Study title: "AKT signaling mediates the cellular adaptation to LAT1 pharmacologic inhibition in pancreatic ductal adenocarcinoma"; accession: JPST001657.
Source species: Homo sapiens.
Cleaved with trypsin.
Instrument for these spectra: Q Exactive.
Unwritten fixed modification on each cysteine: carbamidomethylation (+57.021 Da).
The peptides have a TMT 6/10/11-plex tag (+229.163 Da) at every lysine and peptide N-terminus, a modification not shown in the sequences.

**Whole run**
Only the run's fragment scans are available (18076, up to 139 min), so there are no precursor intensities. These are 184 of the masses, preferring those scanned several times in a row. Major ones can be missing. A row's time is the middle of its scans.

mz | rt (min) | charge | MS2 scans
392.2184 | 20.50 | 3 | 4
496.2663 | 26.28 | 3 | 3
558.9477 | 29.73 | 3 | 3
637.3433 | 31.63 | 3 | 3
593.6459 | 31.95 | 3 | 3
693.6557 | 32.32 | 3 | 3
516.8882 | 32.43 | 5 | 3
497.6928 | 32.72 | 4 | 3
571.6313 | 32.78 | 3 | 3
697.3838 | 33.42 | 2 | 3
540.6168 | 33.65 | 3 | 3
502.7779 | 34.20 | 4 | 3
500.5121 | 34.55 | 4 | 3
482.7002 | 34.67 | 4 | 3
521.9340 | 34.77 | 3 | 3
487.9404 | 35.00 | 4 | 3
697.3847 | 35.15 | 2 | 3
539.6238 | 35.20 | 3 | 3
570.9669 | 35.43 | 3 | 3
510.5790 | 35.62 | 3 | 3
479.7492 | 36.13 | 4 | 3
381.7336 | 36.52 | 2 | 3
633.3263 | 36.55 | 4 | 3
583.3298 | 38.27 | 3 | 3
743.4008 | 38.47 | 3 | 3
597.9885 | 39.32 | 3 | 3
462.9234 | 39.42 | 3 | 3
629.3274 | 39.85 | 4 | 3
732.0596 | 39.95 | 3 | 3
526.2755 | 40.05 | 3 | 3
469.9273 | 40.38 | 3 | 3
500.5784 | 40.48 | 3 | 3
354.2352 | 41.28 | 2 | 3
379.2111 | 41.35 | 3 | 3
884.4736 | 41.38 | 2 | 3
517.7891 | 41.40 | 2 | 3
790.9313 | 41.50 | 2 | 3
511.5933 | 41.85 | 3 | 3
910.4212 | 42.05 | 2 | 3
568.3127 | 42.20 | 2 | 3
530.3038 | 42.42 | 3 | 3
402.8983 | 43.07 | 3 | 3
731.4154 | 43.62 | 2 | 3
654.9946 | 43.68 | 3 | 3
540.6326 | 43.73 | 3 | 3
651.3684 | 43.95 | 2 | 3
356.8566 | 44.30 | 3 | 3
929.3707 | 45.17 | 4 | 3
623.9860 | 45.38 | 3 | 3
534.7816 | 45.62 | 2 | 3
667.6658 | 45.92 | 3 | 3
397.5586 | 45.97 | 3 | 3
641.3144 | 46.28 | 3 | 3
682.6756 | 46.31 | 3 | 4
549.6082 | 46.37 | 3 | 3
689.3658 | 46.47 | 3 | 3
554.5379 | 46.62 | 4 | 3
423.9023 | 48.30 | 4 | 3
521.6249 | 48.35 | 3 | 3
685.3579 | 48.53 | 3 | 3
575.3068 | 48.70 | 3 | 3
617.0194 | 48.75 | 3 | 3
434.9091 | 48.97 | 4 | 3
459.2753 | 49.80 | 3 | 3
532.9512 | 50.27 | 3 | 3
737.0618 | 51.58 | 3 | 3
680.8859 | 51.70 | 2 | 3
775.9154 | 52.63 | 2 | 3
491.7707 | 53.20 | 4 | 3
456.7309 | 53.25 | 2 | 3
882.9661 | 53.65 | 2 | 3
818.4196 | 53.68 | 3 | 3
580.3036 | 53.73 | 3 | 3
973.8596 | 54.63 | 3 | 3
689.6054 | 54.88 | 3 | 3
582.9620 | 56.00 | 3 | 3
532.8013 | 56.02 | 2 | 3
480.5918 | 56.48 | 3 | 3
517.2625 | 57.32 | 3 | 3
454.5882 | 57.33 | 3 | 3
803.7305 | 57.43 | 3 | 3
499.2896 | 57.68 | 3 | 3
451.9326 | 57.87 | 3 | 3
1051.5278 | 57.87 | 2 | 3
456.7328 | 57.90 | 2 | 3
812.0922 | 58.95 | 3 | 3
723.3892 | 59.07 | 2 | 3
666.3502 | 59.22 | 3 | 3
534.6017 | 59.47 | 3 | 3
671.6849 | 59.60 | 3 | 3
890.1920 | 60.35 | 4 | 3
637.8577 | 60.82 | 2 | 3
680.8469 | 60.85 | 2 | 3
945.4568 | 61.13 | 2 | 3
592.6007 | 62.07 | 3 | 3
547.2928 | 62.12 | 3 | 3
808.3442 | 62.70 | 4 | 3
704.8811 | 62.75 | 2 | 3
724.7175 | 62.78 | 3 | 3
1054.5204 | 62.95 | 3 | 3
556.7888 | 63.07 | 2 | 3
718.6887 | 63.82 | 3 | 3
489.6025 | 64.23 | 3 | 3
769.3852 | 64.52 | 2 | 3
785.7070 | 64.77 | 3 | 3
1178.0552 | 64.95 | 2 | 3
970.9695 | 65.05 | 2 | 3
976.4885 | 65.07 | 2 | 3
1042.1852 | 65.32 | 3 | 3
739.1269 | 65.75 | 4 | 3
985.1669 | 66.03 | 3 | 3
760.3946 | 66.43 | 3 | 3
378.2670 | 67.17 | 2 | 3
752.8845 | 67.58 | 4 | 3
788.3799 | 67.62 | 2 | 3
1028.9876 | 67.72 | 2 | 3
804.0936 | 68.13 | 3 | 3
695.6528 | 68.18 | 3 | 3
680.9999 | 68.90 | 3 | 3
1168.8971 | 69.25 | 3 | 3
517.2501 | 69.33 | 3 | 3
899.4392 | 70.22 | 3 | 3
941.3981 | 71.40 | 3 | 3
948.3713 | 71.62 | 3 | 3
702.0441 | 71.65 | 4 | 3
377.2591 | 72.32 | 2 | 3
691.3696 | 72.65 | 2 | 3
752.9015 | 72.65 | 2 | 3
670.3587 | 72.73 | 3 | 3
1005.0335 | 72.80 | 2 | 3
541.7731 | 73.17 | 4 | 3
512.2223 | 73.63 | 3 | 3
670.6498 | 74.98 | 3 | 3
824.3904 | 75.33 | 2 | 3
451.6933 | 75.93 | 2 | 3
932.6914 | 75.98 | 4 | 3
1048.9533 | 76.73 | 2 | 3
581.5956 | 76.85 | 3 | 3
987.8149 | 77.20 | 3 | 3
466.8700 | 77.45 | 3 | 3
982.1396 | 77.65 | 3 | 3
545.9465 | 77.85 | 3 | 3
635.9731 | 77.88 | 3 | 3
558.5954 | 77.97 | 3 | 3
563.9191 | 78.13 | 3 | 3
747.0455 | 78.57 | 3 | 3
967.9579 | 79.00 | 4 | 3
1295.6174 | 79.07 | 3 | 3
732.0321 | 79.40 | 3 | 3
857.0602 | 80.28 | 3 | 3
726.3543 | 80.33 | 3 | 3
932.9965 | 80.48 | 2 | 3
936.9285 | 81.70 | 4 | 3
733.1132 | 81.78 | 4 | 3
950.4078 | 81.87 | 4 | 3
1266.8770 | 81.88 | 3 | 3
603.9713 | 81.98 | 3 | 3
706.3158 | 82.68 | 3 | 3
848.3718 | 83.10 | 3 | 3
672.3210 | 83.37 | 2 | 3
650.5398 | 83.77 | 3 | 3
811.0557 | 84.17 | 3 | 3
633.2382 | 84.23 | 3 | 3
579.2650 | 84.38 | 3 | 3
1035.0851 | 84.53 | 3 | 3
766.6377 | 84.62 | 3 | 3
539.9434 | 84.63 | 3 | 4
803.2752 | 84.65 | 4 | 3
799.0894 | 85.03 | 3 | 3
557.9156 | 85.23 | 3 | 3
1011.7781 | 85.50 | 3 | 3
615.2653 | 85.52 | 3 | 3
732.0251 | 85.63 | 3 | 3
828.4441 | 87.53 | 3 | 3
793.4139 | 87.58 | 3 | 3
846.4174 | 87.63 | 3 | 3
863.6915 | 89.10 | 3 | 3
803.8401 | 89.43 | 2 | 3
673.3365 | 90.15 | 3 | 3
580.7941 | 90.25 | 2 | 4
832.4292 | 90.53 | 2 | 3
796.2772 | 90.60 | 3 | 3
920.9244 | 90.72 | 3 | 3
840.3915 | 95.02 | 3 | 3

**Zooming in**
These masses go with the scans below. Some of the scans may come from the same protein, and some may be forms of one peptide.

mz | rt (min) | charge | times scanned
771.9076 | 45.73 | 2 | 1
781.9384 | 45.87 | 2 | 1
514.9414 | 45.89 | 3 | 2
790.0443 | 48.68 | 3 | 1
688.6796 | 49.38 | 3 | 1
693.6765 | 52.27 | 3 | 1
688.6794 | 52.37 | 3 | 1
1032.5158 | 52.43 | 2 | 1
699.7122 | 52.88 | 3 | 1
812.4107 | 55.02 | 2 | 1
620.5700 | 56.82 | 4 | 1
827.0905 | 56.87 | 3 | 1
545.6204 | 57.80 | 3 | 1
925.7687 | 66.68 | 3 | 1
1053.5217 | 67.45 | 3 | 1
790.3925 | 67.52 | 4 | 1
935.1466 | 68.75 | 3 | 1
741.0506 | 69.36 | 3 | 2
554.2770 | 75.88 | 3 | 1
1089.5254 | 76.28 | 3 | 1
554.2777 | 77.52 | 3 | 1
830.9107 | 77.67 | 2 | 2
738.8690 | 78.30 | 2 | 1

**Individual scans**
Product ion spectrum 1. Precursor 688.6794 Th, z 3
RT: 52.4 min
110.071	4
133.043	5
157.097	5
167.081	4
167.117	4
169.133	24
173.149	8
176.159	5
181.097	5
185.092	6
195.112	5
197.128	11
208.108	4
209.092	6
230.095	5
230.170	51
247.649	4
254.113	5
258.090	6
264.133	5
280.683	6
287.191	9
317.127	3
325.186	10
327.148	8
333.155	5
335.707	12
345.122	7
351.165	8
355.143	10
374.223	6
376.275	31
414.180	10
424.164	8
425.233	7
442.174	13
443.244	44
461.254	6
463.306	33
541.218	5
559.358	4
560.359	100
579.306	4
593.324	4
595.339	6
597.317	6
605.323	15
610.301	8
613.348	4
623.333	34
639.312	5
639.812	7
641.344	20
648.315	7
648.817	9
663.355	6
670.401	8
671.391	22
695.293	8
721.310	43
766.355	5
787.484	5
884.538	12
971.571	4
Call: GSS[+79.9663]PTPPCSPVQPSK
Match confidence: probable
Alternative assignments: GSSPT[+79.9663]PPCSPVQPSK - unlikely
From: Double-stranded RNA-binding protein Staufen homolog 2 (STAU2, Q9NUL3)
Identified fragments for the first candidate: 133.043 = immonium C(cam) | 157.097 = int SP-CO | 167.081 = int SP-H2O | 167.117 = int PP-CO | 169.133 = int PV-CO | 185.092 = int SP | 195.112 = int PP | 197.128 = int PV | 230.095 = int PC-CO | 230.170 = cleaved tag | 258.090 = int PC | 280.683 = y3++ | 287.191 = b1 | 325.186 = int PVQ | 335.707 = y4-H2O++ | 345.122 = int PCS | 355.143 = int PPC | 374.223 = b2 | 376.275 = y1 | 442.174 = int PPCS | 443.244 = b3-H3PO4 | 463.306 = y2 | 541.218 = b3 | 560.359 = y3 | 641.344 = b5-H3PO4 | 663.355 = y10++ | 670.401 = y4-H2O | 671.391 = y4-NH3 | 721.310 = b5-H2O | 787.484 = y5 | 884.538 = y6 | 971.571 = y7

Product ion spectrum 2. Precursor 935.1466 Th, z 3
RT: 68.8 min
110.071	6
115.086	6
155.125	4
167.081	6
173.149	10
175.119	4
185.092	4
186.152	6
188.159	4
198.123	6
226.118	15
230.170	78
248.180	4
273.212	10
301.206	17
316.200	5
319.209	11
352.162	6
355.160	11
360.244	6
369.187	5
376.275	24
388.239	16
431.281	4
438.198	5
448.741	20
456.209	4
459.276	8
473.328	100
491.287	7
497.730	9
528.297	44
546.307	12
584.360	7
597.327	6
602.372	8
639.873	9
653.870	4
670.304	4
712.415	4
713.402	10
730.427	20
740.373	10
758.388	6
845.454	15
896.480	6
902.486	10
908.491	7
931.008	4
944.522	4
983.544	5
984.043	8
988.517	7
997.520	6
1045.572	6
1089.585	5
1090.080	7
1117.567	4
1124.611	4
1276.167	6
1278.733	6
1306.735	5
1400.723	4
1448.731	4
Call: ASAS[+79.9663]PDRIPSLPQETVDQEPK
Match confidence: confident
From: Polycomb group protein ASXL1 (ASXL1, Q8IXJ9)
Identified fragments: 167.081 = int PS-H2O | 185.092 = int PS | 198.123 = int PQ-CO | 226.118 = int PQ | 230.170 = cleaved tag | 273.212 = a1 | 301.206 = b1 | 355.160 = int PQE | 360.244 = a2 | 369.187 = int PDR | 376.275 = y1 | 388.239 = b2 | 431.281 = a3 | 448.741 = b7-H3PO4++ | 456.209 = int PQET | 459.276 = b3 | 473.328 = y2 | 497.730 = b7++ | 528.297 = b4-H3PO4 | 584.360 = y3-H2O | 597.327 = b10-H3PO4++ | 602.372 = y3 | 653.870 = b11-H3PO4++ | 670.304 = int PQETVD | 712.415 = y4-H2O | 713.402 = y4-NH3 | 730.427 = y4 | 740.373 = b6-H3PO4 | 845.454 = y5 | 896.480 = b7-H3PO4 | 902.486 = precursor-H3PO4+++ | 931.008 = b16-H3PO4++ | 944.522 = y6 | 983.544 = y15++ | 984.043 = y15++ isotope | 988.517 = b17-H3PO4++ | 1045.572 = y7 | 1089.585 = y17++ | 1090.080 = y17++ isotope | 1306.735 = b11-H3PO4

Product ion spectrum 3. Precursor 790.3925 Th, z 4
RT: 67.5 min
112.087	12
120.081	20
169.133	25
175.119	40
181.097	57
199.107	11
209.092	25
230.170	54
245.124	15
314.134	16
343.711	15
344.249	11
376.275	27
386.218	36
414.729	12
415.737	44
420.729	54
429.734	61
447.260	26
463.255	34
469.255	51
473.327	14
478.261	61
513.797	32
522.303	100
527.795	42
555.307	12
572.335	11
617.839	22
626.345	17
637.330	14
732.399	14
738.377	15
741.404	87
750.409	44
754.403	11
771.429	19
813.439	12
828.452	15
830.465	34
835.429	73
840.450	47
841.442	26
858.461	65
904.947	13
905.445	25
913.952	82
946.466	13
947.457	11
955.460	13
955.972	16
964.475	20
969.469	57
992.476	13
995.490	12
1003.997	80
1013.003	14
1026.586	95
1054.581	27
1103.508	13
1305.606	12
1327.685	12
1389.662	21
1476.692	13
Call: RGEAAGSPVPT[+79.9663]PPRSPAQEEPTDFLSR
Match confidence: confident
From: Bcl-2-like protein 12 (BCL2L12, Q9HB09)
Identified fragments: 112.087 = immonium R-NH3 | 120.081 = immonium F | 175.119 = y1 | 181.097 = int PT-H2O | 199.107 = int PT | 230.170 = cleaved tag | 245.124 = y2-NH3 | 314.134 = int PTD | 386.218 = b6++ | 420.729 = b7-H2O++ | 429.734 = b7++ | 469.255 = b8-H2O++ | 478.261 = b8++ | 522.303 = y4 | 527.795 = b9++ | 555.307 = b3-NH3 | 572.335 = b3 | 617.839 = b11-H3PO4++ | 626.345 = b4-NH3 | 637.330 = y5 | 738.377 = y6 | 754.403 = b6-NH3 | 771.429 = b6 | 830.465 = a7 | 835.429 = y7 | 840.450 = b7-H2O | 841.442 = b7-NH3 | 858.461 = b7 | 904.947 = y16-H2O++ | 905.445 = y16-NH3++ | 913.952 = y16++ | 946.466 = y8-H2O | 964.475 = y8 | 995.490 = b26+++ | 1003.997 = y18-H3PO4++ | 1026.586 = a9 | 1054.581 = b9 | 1389.662 = y12 | 1476.692 = y13

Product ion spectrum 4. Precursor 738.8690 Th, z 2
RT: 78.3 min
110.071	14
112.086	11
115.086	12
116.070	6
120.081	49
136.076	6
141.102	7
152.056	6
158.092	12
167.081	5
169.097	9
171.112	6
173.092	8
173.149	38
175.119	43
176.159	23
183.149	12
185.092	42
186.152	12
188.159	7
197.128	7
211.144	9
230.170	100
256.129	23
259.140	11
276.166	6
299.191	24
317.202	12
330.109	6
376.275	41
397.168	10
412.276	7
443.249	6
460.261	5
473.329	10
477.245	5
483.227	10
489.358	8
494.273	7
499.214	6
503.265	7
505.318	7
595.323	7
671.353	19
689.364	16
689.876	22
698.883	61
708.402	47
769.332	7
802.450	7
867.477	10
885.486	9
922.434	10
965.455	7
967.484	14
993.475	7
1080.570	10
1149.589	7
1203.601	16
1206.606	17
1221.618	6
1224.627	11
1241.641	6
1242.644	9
Call: S[+79.9663]LGSDLTFATR
Match confidence: confident
From: Beta-2-syntrophin (SNTB2, Q13425)
Identified fragments: 112.086 = immonium R-NH3 | 120.081 = immonium F | 158.092 = y1-NH3 | 175.119 = y1 | 230.170 = cleaved tag | 259.140 = y2-NH3 | 276.166 = y2 | 397.168 = b1 | 412.276 = b2-H3PO4 | 477.245 = y4-NH3 | 494.273 = y4 | 595.323 = y5 | 671.353 = b5-H3PO4 | 689.876 = precursor-H3PO4++ | 708.402 = y6 | 769.332 = b5 | 885.486 = b7-H3PO4 | 965.455 = b7-H2O | 967.484 = y9 | 1080.570 = y10

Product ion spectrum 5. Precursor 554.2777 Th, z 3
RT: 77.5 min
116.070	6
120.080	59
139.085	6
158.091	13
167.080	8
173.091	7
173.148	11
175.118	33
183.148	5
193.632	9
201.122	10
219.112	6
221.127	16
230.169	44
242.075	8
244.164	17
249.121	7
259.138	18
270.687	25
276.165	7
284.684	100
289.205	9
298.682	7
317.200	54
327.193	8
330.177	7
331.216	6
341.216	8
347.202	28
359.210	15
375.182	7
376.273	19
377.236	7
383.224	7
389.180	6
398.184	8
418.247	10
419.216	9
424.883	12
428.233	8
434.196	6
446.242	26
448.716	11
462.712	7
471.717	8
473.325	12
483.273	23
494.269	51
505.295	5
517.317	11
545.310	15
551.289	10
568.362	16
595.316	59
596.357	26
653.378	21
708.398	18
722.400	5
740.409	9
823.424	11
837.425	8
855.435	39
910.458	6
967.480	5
Against scan 4, the neutral mass is about 184.09 Da heavier. Shared peaks include that scan's y1, y2, y4, y5, y6 and y9.
Call: SPS[+79.9663]LGSDLTFATR
Match confidence: probable
From: Beta-2-syntrophin (SNTB2, Q13425)
Identified fragments: 120.080 = immonium F | 158.091 = y1-NH3 | 173.091 = int AT | 175.118 = y1 | 219.112 = int FA | 221.127 = int TF-CO | 230.169 = cleaved tag | 249.121 = int TF | 259.138 = y2-NH3 | 276.165 = y2 | 289.205 = a1 | 317.200 = b1 | 330.177 = y3-NH3 | 347.202 = y3 | 483.273 = b3-H3PO4 | 494.269 = y4 | 595.316 = y5 | 596.357 = b4-H3PO4 | 653.378 = b5-H3PO4 | 708.398 = y6 | 740.409 = b6-H3PO4 | 823.424 = y7 | 855.435 = b7-H3PO4 | 910.458 = y8 | 967.480 = y9

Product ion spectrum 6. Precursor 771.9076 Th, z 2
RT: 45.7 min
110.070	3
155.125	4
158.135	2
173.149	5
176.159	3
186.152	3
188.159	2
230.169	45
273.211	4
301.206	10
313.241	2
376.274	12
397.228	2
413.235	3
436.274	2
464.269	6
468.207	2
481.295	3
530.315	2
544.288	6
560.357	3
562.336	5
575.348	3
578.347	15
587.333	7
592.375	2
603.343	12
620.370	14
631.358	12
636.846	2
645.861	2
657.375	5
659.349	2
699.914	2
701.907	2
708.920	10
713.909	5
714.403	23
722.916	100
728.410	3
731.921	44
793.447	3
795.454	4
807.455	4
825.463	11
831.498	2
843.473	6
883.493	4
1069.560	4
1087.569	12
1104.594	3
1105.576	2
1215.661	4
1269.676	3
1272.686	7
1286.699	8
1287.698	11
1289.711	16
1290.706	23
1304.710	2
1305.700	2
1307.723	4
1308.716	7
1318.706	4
Call: AYRPPS[+79.9663]GEK
Match confidence: confident
From: NK-tumor recognition protein (NKTR, P30414)
Identified fragments: 230.169 = cleaved tag | 273.211 = a1 | 301.206 = b1 | 376.274 = y1 | 413.235 = y6-H3PO4++ | 436.274 = a2 | 464.269 = b2 | 562.336 = y3 | 592.375 = a3 | 603.343 = b3-NH3 | 620.370 = b3 | 631.358 = y4-H3PO4 | 722.916 = precursor-H3PO4++ | 728.410 = y5-H3PO4 | 825.463 = y6-H3PO4 | 883.493 = b6-H3PO4 | 1069.560 = b8-H3PO4

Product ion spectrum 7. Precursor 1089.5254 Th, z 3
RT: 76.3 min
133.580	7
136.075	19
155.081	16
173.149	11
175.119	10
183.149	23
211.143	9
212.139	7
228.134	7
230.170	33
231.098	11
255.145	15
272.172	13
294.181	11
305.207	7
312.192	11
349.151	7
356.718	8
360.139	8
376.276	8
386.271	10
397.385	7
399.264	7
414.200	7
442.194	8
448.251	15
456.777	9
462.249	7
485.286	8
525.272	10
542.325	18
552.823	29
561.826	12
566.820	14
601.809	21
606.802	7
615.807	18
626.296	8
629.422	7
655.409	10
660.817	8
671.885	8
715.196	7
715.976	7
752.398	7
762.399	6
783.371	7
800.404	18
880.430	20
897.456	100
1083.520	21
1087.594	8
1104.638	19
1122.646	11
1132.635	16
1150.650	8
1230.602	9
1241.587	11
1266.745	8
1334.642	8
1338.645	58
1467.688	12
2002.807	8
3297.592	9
Call: RSS[+79.9663]LGLSGYPLTEEEPGTGEPGPGGPYPR
Match confidence: possible
Alternative assignments: RS[+79.9663]SLGLSGYPLTEEEPGTGEPGPGGPYPR - possible
From: EF-hand calcium-binding domain-containing protein 4B (CRACR2A, Q9BSW2)
Identified fragments for the first candidate: 136.075 = immonium Y | 155.081 = int PG | 175.119 = y1 | 183.149 = int PL-CO | 211.143 = int PL | 230.170 = cleaved tag | 231.098 = int TE | 255.145 = y2-NH3 | 272.172 = y2 | 294.181 = int PLT-H2O | 312.192 = int PLT | 356.718 = b5-H3PO4++ | 360.139 = int TEE | 386.271 = b1 | 442.194 = int PGTGE | 456.777 = b7-H3PO4++ | 462.249 = b6++ | 485.286 = b8-H3PO4++ | 525.272 = b8-H2O++ | 542.325 = b3-H3PO4 | 566.820 = b9-H3PO4++ | 606.802 = b9-H2O++ | 615.807 = b9++ | 655.409 = b4-H3PO4 | 660.817 = y14-H2O++ | 671.885 = b11-H3PO4++ | 762.399 = b12-H2O++ | 783.371 = y8-NH3 | 800.404 = y8 | 880.430 = y9-NH3 | 897.456 = y9 | 1083.520 = y11 | 1132.635 = b9-H3PO4 | 1230.602 = b9 | 1241.587 = y13 | 1338.645 = y14 | 1467.688 = y15

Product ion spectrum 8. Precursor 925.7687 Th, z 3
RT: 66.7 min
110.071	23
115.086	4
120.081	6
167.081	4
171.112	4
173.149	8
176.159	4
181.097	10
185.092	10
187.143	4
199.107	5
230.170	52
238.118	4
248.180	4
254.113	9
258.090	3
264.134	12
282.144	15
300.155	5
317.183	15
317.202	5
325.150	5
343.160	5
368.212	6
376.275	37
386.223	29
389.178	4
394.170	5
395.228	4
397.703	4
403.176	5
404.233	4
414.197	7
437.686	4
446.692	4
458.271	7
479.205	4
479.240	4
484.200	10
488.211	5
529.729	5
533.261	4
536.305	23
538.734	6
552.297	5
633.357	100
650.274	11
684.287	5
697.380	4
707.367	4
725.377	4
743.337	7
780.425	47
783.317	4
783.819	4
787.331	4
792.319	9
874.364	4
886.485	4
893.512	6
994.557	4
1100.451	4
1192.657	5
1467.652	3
Call: SS[+79.9663]PSHSTTSGETDPTTIFPCK
Match confidence: probable
From: Transcriptional-regulating factor 1 (TRERF1, Q96PN7)
Identified fragments: 110.071 = immonium H | 120.081 = immonium F | 167.081 = int PS-H2O | 171.112 = int PT-CO | 181.097 = int PT-H2O | 185.092 = int PS | 199.107 = int PT | 230.170 = cleaved tag | 258.090 = int PC | 282.144 = int PTT-H2O | 300.155 = int PTT | 317.183 = y3++ | 317.202 = b1 | 376.275 = y1 | 386.223 = b2-H3PO4 | 394.170 = b5-H2O++ | 397.703 = b6-H3PO4++ | 403.176 = b5++ | 437.686 = b6-H2O++ | 446.692 = b6++ | 484.200 = b2 | 488.211 = b7-H2O++ | 536.305 = y2 | 538.734 = b8-H2O++ | 633.357 = y3 | 650.274 = b4-H2O | 684.287 = b11++ | 707.367 = b5-H3PO4 | 743.337 = b13-H3PO4++ | 780.425 = y4 | 783.317 = b13-H2O++ | 783.819 = b13-H2O++ isotope | 787.331 = b5-H2O | 792.319 = b13++ | 874.364 = b6-H2O | 893.512 = y5 | 994.557 = y6 | 1192.657 = y8

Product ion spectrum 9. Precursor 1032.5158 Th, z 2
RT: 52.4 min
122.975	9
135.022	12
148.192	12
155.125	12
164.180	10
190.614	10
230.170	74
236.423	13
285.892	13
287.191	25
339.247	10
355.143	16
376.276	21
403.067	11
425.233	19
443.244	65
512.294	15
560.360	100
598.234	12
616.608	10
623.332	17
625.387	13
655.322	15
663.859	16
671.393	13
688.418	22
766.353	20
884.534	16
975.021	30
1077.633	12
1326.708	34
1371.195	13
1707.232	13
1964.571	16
Same neutral mass as scan 1, at another charge and at about the same time. Recurring here: scan 1's b1, y1, y3 and y6.
Call: GSS[+79.9663]PTPPCSPVQPSK
Match confidence: possible
Alternative assignments: GSSPT[+79.9663]PPCSPVQPSK - unlikely; GSSPTPPCS[+79.9663]PVQPSK - unlikely
From: Double-stranded RNA-binding protein Staufen homolog 2 (STAU2, Q9NUL3)
Identified fragments for the first candidate: 230.170 = cleaved tag | 287.191 = b1 | 355.143 = int PPC | 376.276 = y1 | 443.244 = b3-H3PO4 | 560.360 = y3 | 671.393 = y4-NH3 | 688.418 = y4 | 884.534 = y6

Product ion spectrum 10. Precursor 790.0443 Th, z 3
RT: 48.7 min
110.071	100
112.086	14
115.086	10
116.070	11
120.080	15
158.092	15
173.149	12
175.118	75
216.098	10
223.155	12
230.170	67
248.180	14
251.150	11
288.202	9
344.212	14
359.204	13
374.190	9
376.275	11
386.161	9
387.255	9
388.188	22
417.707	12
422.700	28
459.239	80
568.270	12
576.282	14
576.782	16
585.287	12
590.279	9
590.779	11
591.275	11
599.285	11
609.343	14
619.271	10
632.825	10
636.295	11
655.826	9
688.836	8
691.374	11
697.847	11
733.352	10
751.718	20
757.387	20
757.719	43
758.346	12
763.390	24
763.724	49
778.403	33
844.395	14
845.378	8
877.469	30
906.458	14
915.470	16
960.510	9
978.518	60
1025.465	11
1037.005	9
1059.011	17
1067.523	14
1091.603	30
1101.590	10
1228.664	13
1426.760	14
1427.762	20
Call: NDCRS[+79.9663]PTHLTVSSTNTLR
Match confidence: confident
From: Probable JmjC domain-containing histone demethylation protein 2C (JMJD1C, Q15652)
Identified fragments: 110.071 = immonium H | 112.086 = immonium R-NH3 | 158.092 = y1-NH3 | 175.118 = y1 | 216.098 = int TN | 223.155 = int HL-CO | 230.170 = cleaved tag | 251.150 = int HL | 288.202 = y2 | 344.212 = b1 | 388.188 = b4++ | 422.700 = b5-H3PO4++ | 459.239 = b2 | 590.279 = b8-H3PO4++ | 590.779 = b8-H3PO4++ isotope | 591.275 = a3 | 619.271 = b3 | 691.374 = y6 | 757.387 = precursor-H3PO4+++ | 757.719 = precursor-H3PO4+++ isotope | 758.346 = b4-NH3 | 778.403 = y7 | 844.395 = b5-H3PO4 | 877.469 = y8 | 906.458 = y16-H3PO4++ | 960.510 = y9-H2O | 978.518 = y9 | 1091.603 = y10 | 1228.664 = y11 | 1426.760 = y13 | 1427.762 = y13 isotope

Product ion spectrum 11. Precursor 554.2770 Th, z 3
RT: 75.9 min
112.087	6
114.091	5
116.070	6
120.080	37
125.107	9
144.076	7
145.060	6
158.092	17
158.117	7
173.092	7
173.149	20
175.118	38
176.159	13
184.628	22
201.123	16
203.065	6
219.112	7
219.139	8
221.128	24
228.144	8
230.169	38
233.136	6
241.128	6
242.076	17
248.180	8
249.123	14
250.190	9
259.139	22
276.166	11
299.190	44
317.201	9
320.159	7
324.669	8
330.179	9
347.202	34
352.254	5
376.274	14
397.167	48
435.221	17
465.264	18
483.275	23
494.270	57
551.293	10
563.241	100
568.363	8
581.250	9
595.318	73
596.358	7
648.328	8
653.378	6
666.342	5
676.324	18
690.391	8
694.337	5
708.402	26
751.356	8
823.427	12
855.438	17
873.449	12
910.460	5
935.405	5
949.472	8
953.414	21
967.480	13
Same precursor as scan 5, but 2 min earlier. A modification may sit on another residue here, which would move the fragments between the two sites. Shared peaks include that scan's y2, y3, y4, y5, y6, y7, y8 and y9.
Call: S[+79.9663]PSLGSDLTFATR
Match confidence: confident
From: Beta-2-syntrophin (SNTB2, Q13425)
Identified fragments: 112.087 = immonium R-NH3 | 120.080 = immonium F | 145.060 = int GS | 158.092 = y1-NH3 | 173.092 = int AT | 175.118 = y1 | 201.123 = int SL | 203.065 = int SD | 219.112 = int FA | 221.128 = int TF-CO | 230.169 = cleaved tag | 249.123 = int TF | 259.139 = y2-NH3 | 276.166 = y2 | 320.159 = int TFA | 330.179 = y3-NH3 | 347.202 = y3 | 397.167 = b1 | 483.275 = b3-H3PO4 | 494.270 = y4 | 563.241 = b3-H2O | 581.250 = b3 | 595.318 = y5 | 596.358 = b4-H3PO4 | 653.378 = b5-H3PO4 | 666.342 = a4 | 676.324 = b4-H2O | 690.391 = y6-H2O | 694.337 = b4 | 708.402 = y6 | 751.356 = b5 | 823.427 = y7 | 855.438 = b7-H3PO4 | 910.460 = y8 | 935.405 = b7-H2O | 949.472 = y9-H2O | 953.414 = b7 | 967.480 = y9

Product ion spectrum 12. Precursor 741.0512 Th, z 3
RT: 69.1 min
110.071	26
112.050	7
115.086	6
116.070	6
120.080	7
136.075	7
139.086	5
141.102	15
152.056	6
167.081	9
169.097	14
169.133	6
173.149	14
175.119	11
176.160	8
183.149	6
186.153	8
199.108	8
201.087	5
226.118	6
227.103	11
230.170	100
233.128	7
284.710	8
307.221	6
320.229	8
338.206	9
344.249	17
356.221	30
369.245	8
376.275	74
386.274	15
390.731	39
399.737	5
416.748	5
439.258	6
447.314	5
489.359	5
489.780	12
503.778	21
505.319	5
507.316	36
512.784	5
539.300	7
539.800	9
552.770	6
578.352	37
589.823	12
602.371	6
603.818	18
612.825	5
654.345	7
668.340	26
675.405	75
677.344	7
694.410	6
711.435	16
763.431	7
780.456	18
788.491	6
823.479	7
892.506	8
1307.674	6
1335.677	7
Call: RPLDS[+79.9663]PEAEELPAMK
Match confidence: confident
From: Transcription initiation factor TFIID subunit 3 (TAF3, Q5VWG9)
Identified fragments: 141.102 = int PA-CO | 169.097 = int PA | 199.108 = int PE-CO | 201.087 = int EA | 227.103 = int PE | 230.170 = cleaved tag | 338.206 = y4++ | 356.221 = b4++ | 376.275 = y1 | 386.274 = b1 | 390.731 = b5-H3PO4++ | 439.258 = b6-H3PO4++ | 503.778 = b7-H3PO4++ | 507.316 = y2 | 539.300 = b8-H3PO4++ | 539.800 = b8-H3PO4++ isotope | 552.770 = b7++ | 578.352 = y3 | 603.818 = b9-H3PO4++ | 668.340 = b10-H3PO4++ | 675.405 = y4 | 694.410 = b4-NH3 | 711.435 = b4 | 780.456 = b5-H3PO4 | 788.491 = y5 | 1335.677 = b10-H3PO4

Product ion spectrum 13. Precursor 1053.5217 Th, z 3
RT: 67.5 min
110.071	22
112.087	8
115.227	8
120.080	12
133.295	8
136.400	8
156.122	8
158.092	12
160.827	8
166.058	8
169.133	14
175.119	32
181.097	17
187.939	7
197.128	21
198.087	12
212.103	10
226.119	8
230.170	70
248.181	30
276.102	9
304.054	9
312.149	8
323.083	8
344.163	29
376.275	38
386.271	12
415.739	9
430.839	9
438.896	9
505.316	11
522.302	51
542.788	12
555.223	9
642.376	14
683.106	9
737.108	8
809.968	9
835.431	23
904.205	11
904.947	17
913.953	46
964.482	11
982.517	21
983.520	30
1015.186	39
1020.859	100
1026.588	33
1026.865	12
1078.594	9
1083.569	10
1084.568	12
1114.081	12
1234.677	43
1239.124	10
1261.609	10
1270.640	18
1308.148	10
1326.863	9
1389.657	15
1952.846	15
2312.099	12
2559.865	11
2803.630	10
Call: RGEAAGSPVPT[+79.9663]PPRSPAQEEPTDFLSR
Match confidence: unlikely
Alternative assignments: RGEAAGS[+79.9663]PVPTPPRSPAQEEPTDFLSR - unlikely; RGEAAGSPVPTPPRS[+79.9663]PAQEEPTDFLSR - unlikely
From: Bcl-2-like protein 12 (BCL2L12, Q9HB09)
Identified fragments for the first candidate: 112.087 = immonium R-NH3 | 120.080 = immonium F | 158.092 = y1-NH3 | 175.119 = y1 | 230.170 = cleaved tag | 386.271 = b1 | 522.302 = y4 | 835.431 = y7 | 904.947 = y16-H2O++ | 913.953 = y16++ | 964.482 = y8 | 1020.859 = precursor-H3PO4+++ | 1234.677 = b11-H3PO4 | 1261.609 = b22++ | 1389.657 = y12

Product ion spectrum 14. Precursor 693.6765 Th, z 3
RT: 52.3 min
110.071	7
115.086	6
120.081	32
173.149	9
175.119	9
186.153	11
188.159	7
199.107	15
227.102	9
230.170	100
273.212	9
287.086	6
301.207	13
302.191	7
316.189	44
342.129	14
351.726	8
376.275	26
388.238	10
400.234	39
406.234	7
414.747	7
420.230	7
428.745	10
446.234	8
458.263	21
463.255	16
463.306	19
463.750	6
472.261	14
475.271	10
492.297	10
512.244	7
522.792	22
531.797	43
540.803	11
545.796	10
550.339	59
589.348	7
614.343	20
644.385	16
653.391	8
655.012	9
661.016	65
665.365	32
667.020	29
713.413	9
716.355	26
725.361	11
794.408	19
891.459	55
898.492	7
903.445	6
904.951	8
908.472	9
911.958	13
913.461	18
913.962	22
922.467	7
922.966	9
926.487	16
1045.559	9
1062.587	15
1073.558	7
Call: ASSRVS[+79.9663]GSFPEDSSK
Match confidence: confident
From: Syntaxin-7 (STX7, O15400)
Identified fragments: 120.081 = immonium F | 199.107 = int PE-CO | 227.102 = int PE | 230.170 = cleaved tag | 273.212 = a1 | 301.207 = b1 | 316.189 = b4++ | 342.129 = int PED | 376.275 = y1 | 388.238 = b2 | 400.234 = b6-H3PO4++ | 428.745 = b7-H3PO4++ | 446.234 = y6++ | 463.306 = y2 | 472.261 = b8-H3PO4++ | 475.271 = b3 | 512.244 = b8-H2O++ | 545.796 = b9-H3PO4++ | 550.339 = y3 | 614.343 = b4-NH3 | 661.016 = precursor-H3PO4+++ | 665.365 = y4 | 713.413 = b5-NH3 | 716.355 = b12-H3PO4++ | 794.408 = y5 | 891.459 = y6

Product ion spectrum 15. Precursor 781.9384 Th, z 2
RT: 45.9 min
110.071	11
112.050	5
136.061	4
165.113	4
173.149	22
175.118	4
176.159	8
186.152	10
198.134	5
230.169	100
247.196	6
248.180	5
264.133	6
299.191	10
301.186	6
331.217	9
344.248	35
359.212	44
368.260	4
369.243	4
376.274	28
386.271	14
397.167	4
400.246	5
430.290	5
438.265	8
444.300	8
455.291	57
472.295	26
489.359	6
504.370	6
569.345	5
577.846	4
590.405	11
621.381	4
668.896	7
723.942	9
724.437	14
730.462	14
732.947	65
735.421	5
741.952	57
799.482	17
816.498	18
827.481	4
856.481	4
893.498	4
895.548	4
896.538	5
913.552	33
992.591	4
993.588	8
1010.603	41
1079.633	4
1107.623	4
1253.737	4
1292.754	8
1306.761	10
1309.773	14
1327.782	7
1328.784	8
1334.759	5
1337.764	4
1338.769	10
Call: RS[+79.9663]PPPETIK
Match confidence: confident
From: Probable JmjC domain-containing histone demethylation protein 2C (JMJD1C, Q15652)
Identified fragments: 230.169 = cleaved tag | 376.274 = y1 | 386.271 = b1 | 455.291 = b2-H3PO4 | 489.359 = y2 | 590.405 = y3 | 732.947 = precursor-H3PO4++ | 816.498 = y5 | 895.548 = y6-H2O | 913.552 = y6 | 992.591 = y7-H2O | 1010.603 = y7 | 1079.633 = y8-H3PO4

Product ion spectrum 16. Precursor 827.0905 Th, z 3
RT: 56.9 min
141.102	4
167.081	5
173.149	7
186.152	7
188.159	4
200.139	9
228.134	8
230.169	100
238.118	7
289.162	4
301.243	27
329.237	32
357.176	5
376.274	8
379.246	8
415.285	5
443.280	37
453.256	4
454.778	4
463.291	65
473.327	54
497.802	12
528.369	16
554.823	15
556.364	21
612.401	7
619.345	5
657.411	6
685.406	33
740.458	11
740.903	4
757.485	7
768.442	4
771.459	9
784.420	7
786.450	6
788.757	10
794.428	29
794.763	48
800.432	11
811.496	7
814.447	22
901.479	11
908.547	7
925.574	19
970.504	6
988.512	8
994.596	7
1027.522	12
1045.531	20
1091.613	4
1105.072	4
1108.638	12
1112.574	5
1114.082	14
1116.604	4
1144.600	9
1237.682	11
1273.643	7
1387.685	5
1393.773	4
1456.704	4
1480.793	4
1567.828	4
Call: VNLEESSGVENS[+79.9663]PAGARPK
Match confidence: confident
From: Sec1 family domain-containing protein 1 (SCFD1, Q8WVM8)
Identified fragments: 200.139 = int NL-CO | 228.134 = int NL | 230.169 = cleaved tag | 301.243 = a1 | 329.237 = b1 | 357.176 = int NLE | 376.274 = y1 | 379.246 = y5++ | 415.285 = a2 | 443.280 = b2 | 453.256 = int PAGAR | 454.778 = y7-NH3++ | 463.291 = y7++ | 473.327 = y2 | 497.802 = y8-H3PO4++ | 528.369 = a3 | 554.823 = y9-H3PO4++ | 556.364 = b3 | 612.401 = y3-NH3 | 619.345 = y10-H3PO4++ | 657.411 = a4 | 685.406 = b4 | 740.458 = y5-NH3 | 740.903 = y13-H3PO4++ | 757.485 = y5 | 784.420 = y14-H3PO4++ | 786.450 = a5 | 794.428 = precursor-H3PO4+++ | 794.763 = precursor-H3PO4+++ isotope | 811.496 = y6-NH3 | 814.447 = b5 | 901.479 = b6 | 908.547 = y7-NH3 | 925.574 = y7 | 970.504 = b7-H2O | 988.512 = b7 | 994.596 = y8-H3PO4 | 1027.522 = b8-H2O | 1045.531 = b8 | 1108.638 = y9-H3PO4 | 1116.604 = a9 | 1144.600 = b9 | 1237.682 = y10-H3PO4 | 1273.643 = b10 | 1387.685 = b11 | 1393.773 = y12-H3PO4 | 1456.704 = b12-H3PO4 | 1480.793 = y13-H3PO4 | 1567.828 = y14-H3PO4

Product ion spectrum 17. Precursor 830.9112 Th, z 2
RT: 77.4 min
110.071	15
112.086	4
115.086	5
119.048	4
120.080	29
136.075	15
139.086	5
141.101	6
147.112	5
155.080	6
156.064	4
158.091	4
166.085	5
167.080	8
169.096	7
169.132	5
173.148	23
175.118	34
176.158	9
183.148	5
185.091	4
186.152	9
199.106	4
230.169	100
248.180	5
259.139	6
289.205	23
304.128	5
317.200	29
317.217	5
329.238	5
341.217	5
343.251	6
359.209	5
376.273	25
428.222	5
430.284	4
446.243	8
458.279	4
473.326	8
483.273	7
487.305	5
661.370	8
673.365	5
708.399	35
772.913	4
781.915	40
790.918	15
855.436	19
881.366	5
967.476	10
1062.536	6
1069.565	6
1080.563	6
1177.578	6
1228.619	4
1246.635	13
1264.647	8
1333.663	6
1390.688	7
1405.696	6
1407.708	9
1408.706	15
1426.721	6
Same neutral mass as scan 11, in a different charge state, but 2 min later. A modification may sit on another residue here, which would move the fragments between the two sites. Recurring here: scan 11's y1, y6 and y9.
Call: SPS[+79.9663]LGSDLTFATR
Match confidence: probable
Alternative assignments: S[+79.9663]PSLGSDLTFATR - unlikely
From: Beta-2-syntrophin (SNTB2, Q13425)
Identified fragments for the first candidate: 112.086 = immonium R-NH3 | 120.080 = immonium F | 158.091 = y1-NH3 | 175.118 = y1 | 230.169 = cleaved tag | 259.139 = y2-NH3 | 289.205 = a1 | 317.200 = b1 | 483.273 = b3-H3PO4 | 708.399 = y6 | 781.915 = precursor-H3PO4++ | 855.436 = b7-H3PO4 | 967.476 = y9 | 1069.565 = b9-H3PO4 | 1080.563 = y10 | 1246.635 = y12-H3PO4

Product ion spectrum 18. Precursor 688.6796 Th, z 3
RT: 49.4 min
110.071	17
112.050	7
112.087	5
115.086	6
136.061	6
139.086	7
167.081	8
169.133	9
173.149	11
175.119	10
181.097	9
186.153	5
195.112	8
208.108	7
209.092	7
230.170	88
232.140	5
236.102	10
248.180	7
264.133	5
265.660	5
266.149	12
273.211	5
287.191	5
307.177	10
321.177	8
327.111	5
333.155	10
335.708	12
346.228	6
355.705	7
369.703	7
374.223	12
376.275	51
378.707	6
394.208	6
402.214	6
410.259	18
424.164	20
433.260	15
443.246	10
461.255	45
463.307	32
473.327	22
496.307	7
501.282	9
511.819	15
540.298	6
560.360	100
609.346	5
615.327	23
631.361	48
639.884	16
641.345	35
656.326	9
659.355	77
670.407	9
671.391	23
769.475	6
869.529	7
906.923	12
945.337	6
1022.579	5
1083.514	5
Same precursor as scan 1, but 3 min earlier. A modification may sit on another residue here, which would move the fragments between the two sites. Shared peaks include scan 1's b1, b2, y1, y2 and y3.
Call: GSSPTPPCS[+79.9663]PVQPSK
Match confidence: probable
From: Double-stranded RNA-binding protein Staufen homolog 2 (STAU2, Q9NUL3)
Identified fragments: 195.112 = int PP | 230.170 = cleaved tag | 287.191 = b1 | 335.708 = y4-H2O++ | 346.228 = a2 | 374.223 = b2 | 376.275 = y1 | 433.260 = a3 | 443.246 = b3-H2O | 461.255 = b3 | 463.307 = y2 | 540.298 = b4-H2O | 560.360 = y3 | 631.361 = a5 | 641.345 = b5-H2O | 659.355 = b5 | 670.407 = y4-H2O | 671.391 = y4-NH3 | 769.475 = y5-H2O

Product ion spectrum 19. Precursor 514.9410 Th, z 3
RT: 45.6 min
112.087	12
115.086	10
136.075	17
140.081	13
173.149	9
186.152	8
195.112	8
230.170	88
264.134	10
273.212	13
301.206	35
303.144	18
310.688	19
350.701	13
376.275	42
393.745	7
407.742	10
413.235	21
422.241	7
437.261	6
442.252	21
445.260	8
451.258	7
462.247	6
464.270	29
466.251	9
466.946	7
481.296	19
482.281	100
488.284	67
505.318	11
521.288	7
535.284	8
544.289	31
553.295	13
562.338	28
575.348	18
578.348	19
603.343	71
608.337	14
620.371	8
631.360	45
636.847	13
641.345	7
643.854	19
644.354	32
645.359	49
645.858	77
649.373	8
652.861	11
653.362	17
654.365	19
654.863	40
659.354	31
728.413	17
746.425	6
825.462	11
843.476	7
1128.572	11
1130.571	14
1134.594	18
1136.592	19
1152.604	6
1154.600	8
Same neutral mass as scan 6, in a different charge state and at about the same time. The peaks in common include that scan's b1, b2, b3, y1 and y3.
Call: AYRPPS[+79.9663]GEK
Match confidence: confident
From: NK-tumor recognition protein (NKTR, P30414)
Identified fragments: 112.087 = immonium R-NH3 | 136.075 = immonium Y | 195.112 = int PP | 230.170 = cleaved tag | 273.212 = a1 | 301.206 = b1 | 310.688 = b3++ | 350.701 = b4-NH3++ | 376.275 = y1 | 407.742 = b5++ | 413.235 = y6-H3PO4++ | 442.252 = b6-H3PO4++ | 464.270 = b2 | 482.281 = precursor-H3PO4+++ | 505.318 = y2 | 535.284 = b8-H3PO4++ | 562.338 = y3 | 603.343 = b3-NH3 | 620.371 = b3 | 631.360 = y4-H3PO4 | 728.413 = y5-H3PO4 | 825.462 = y6-H3PO4

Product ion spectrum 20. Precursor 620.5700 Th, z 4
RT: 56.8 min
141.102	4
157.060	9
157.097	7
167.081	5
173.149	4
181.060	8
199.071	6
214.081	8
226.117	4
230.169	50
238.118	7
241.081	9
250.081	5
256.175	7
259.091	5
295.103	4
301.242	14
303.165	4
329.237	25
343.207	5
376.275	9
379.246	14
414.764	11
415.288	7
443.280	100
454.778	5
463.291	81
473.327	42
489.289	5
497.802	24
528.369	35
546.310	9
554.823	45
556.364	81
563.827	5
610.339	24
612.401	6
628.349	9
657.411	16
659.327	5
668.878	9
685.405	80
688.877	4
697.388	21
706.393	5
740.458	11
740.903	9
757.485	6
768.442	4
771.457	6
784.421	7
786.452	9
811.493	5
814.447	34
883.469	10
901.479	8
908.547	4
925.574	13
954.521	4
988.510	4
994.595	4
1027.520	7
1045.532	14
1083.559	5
Same neutral mass as scan 16, at another charge and at about the same time. The peaks in common include scan 16's b7, b8, y1, y2, y5, y5++, y7 and y7++.
Call: VNLEESSGVENS[+79.9663]PAGARPK
Match confidence: confident
From: Sec1 family domain-containing protein 1 (SCFD1, Q8WVM8)
Identified fragments: 157.097 = int GV | 226.117 = int PAG | 230.169 = cleaved tag | 241.081 = int EE-H2O | 259.091 = int EE | 301.242 = a1 | 329.237 = b1 | 376.275 = y1 | 379.246 = y5++ | 414.764 = y6++ | 415.288 = a2 | 443.280 = b2 | 454.778 = y7-NH3++ | 463.291 = y7++ | 473.327 = y2 | 497.802 = y8-H3PO4++ | 528.369 = a3 | 554.823 = y9-H3PO4++ | 556.364 = b3 | 612.401 = y3-NH3 | 657.411 = a4 | 659.327 = y10-H2O++ | 668.878 = y11-H3PO4++ | 685.405 = b4 | 697.388 = y12-H3PO4++ | 740.458 = y5-NH3 | 740.903 = y13-H3PO4++ | 757.485 = y5 | 784.421 = y14-H3PO4++ | 786.452 = a5 | 811.493 = y6-NH3 | 814.447 = b5 | 883.469 = b6-H2O | 901.479 = b6 | 908.547 = y7-NH3 | 925.574 = y7 | 988.510 = b7 | 994.595 = y8-H3PO4 | 1027.520 = b8-H2O | 1045.532 = b8

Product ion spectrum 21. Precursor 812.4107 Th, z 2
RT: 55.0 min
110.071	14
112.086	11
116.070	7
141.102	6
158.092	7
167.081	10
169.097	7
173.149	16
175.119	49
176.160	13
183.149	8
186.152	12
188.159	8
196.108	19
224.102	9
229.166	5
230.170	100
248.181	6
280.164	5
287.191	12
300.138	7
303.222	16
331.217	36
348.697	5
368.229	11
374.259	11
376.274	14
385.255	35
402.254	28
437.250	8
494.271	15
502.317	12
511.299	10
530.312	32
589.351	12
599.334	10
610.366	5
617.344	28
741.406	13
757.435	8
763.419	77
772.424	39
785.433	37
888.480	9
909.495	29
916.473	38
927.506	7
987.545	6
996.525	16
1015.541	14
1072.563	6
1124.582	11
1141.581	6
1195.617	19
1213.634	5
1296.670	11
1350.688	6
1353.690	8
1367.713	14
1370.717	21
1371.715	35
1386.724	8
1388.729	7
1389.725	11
Call: TAQSPAMVGS[+79.9663]PIR
Match confidence: confident
From: Transcription initiation factor TFIID subunit 3 (TAF3, Q5VWG9)
Identified fragments: 112.086 = immonium R-NH3 | 141.102 = int PA-CO | 158.092 = y1-NH3 | 169.097 = int PA | 175.119 = y1 | 230.170 = cleaved tag | 300.138 = int PAM | 303.222 = a1 | 331.217 = b1 | 368.229 = y3-NH3 | 374.259 = a2 | 385.255 = y3 | 402.254 = b2 | 502.317 = a3 | 511.299 = y5-H3PO4 | 530.312 = b3 | 589.351 = a4 | 599.334 = b4-H2O | 610.366 = y6-H3PO4 | 617.344 = b4 | 741.406 = y7-H3PO4 | 757.435 = a6 | 763.419 = precursor-H3PO4++ | 785.433 = b6 | 888.480 = a7 | 909.495 = y9-H3PO4 | 916.473 = b7 | 987.545 = a8 | 996.525 = y10-H3PO4 | 1015.541 = b8 | 1072.563 = b9 | 1124.582 = y11-H3PO4 | 1141.581 = b10-H3PO4 | 1195.617 = y12-H3PO4

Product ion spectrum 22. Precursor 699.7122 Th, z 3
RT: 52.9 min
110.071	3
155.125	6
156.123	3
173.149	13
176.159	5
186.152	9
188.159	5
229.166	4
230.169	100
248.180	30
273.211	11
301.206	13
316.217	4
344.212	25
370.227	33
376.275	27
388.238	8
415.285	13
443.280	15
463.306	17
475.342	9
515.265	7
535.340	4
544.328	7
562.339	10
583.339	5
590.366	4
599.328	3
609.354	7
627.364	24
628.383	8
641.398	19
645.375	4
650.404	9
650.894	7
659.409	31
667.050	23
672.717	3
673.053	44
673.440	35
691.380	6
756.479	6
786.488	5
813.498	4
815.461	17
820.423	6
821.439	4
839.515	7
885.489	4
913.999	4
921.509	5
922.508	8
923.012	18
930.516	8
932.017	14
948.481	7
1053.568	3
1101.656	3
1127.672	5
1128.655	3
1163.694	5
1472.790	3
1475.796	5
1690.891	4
Call: AS[+79.9663]PNLKQEEGEK
Match confidence: confident
From: Transcriptional-regulating factor 1 (TRERF1, Q96PN7)
Identified fragments: 230.169 = cleaved tag | 273.211 = a1 | 301.206 = b1 | 370.227 = b2-H3PO4 | 376.275 = y1 | 544.328 = y3-H2O | 562.339 = y3 | 590.366 = b7-H3PO4++ | 667.050 = precursor-H3PO4+++ | 691.380 = y4 | 815.461 = y10++ | 820.423 = y5 | 948.481 = y6

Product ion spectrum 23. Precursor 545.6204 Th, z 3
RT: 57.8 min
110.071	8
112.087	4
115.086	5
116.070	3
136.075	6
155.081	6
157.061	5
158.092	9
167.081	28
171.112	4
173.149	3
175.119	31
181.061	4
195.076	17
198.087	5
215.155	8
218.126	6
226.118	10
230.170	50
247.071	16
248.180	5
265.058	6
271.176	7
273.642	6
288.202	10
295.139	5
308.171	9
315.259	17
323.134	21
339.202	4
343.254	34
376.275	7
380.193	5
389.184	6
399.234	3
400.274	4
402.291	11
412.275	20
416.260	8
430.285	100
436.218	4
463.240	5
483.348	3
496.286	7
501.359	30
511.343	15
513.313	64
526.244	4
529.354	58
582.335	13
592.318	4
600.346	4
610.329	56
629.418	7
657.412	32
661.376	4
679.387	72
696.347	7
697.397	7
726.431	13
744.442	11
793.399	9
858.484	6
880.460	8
Call: LSVQSNPS[+79.9663]PQLR
Match confidence: confident
From: Zinc finger CCCH domain-containing protein 11A (ZC3H11A, O75152) (or a close relative)
Identified fragments: 112.087 = immonium R-NH3 | 158.092 = y1-NH3 | 175.119 = y1 | 226.118 = int PQ | 230.170 = cleaved tag | 265.058 = int PS[+79.9663] | 271.176 = y2-NH3 | 288.202 = y2 | 315.259 = a1 | 339.202 = int PQL | 343.254 = b1 | 389.184 = y6++ | 399.234 = y3-NH3 | 402.291 = a2 | 412.275 = b2-H2O | 416.260 = y3 | 430.285 = b2 | 496.286 = y4-NH3 | 501.359 = a3 | 511.343 = b3-H2O | 513.313 = y4 | 529.354 = b3 | 582.335 = y5-H3PO4 | 629.418 = a4 | 657.412 = b4 | 679.387 = y6-H3PO4 | 726.431 = b5-H2O | 744.442 = b5 | 858.484 = b6 | 880.460 = y8-H3PO4

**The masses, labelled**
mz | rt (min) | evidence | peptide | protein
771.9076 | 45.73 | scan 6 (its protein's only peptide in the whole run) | AYRPPS[+79.9663]GEK | NKTR (rests on one peptide)
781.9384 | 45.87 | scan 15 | RS[+79.9663]PPPETIK | JMJD1C
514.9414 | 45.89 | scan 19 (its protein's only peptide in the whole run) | AYRPPS[+79.9663]GEK | NKTR (rests on one peptide)
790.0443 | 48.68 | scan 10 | NDCRS[+79.9663]PTHLTVSSTNTLR | JMJD1C
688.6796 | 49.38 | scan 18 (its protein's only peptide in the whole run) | GSSPTPPCS[+79.9663]PVQPSK | STAU2 (rests on one peptide)
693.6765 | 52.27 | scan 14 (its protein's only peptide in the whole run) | ASSRVS[+79.9663]GSFPEDSSK | STX7 (rests on one peptide)
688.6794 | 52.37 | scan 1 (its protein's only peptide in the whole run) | GSS[+79.9663]PTPPCSPVQPSK (site uncertain) | STAU2 (rests on one peptide)
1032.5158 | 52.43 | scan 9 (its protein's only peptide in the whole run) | GSS[+79.9663]PTPPCSPVQPSK (site uncertain) | STAU2 (rests on one peptide)
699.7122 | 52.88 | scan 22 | AS[+79.9663]PNLKQEEGEK | TRERF1
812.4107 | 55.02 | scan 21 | TAQSPAMVGS[+79.9663]PIR | TAF3
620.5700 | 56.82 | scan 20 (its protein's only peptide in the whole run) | VNLEESSGVENS[+79.9663]PAGARPK | SCFD1 (rests on one peptide)
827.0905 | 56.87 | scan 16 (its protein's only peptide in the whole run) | VNLEESSGVENS[+79.9663]PAGARPK | SCFD1 (rests on one peptide)
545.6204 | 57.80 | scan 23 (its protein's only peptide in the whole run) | LSVQSNPS[+79.9663]PQLR | ZC3H11A (or a close relative) (rests on one peptide)
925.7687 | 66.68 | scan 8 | SS[+79.9663]PSHSTTSGETDPTTIFPCK | TRERF1
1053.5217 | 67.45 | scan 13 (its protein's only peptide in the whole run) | RGEAAGSPVPT[+79.9663]PPRSPAQEEPTDFLSR (site uncertain) | BCL2L12 (rests on one peptide)
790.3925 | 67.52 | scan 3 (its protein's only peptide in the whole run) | RGEAAGSPVPT[+79.9663]PPRSPAQEEPTDFLSR | BCL2L12 (rests on one peptide)
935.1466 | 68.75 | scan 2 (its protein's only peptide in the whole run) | ASAS[+79.9663]PDRIPSLPQETVDQEPK | ASXL1 (rests on one peptide)
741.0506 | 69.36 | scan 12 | RPLDS[+79.9663]PEAEELPAMK | TAF3
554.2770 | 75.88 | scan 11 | S[+79.9663]PSLGSDLTFATR | SNTB2
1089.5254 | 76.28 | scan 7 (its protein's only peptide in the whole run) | RSS[+79.9663]LGLSGYPLTEEEPGTGEPGPGGPYPR (site uncertain) | CRACR2A (rests on one peptide)
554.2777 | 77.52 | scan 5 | SPS[+79.9663]LGSDLTFATR | SNTB2
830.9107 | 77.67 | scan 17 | SPS[+79.9663]LGSDLTFATR (site uncertain) | SNTB2
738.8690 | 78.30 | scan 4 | S[+79.9663]LGSDLTFATR | SNTB2

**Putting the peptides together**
- Scans 4, 5, 11 and 17: 2 peptides of Beta-2-syntrophin (SNTB2, Q13425). These scans cover residues 393-405 of its 540 residues.
- Scans 8 and 22: 2 peptides of Transcriptional-regulating factor 1 (TRERF1, Q96PN7). These scans cover residues 539-550 and 1069-1089 of its 1200 residues.
- Scans 10 and 15: 2 peptides of Probable JmjC domain-containing histone demethylation protein 2C (JMJD1C, Q15652). These scans cover residues 616-624 and 1181-1198 of its 2540 residues.
- Scans 12 and 21: 2 peptides of Transcription initiation factor TFIID subunit 3 (TAF3, Q5VWG9). These scans cover residues 179-193 and 288-300 of its 929 residues.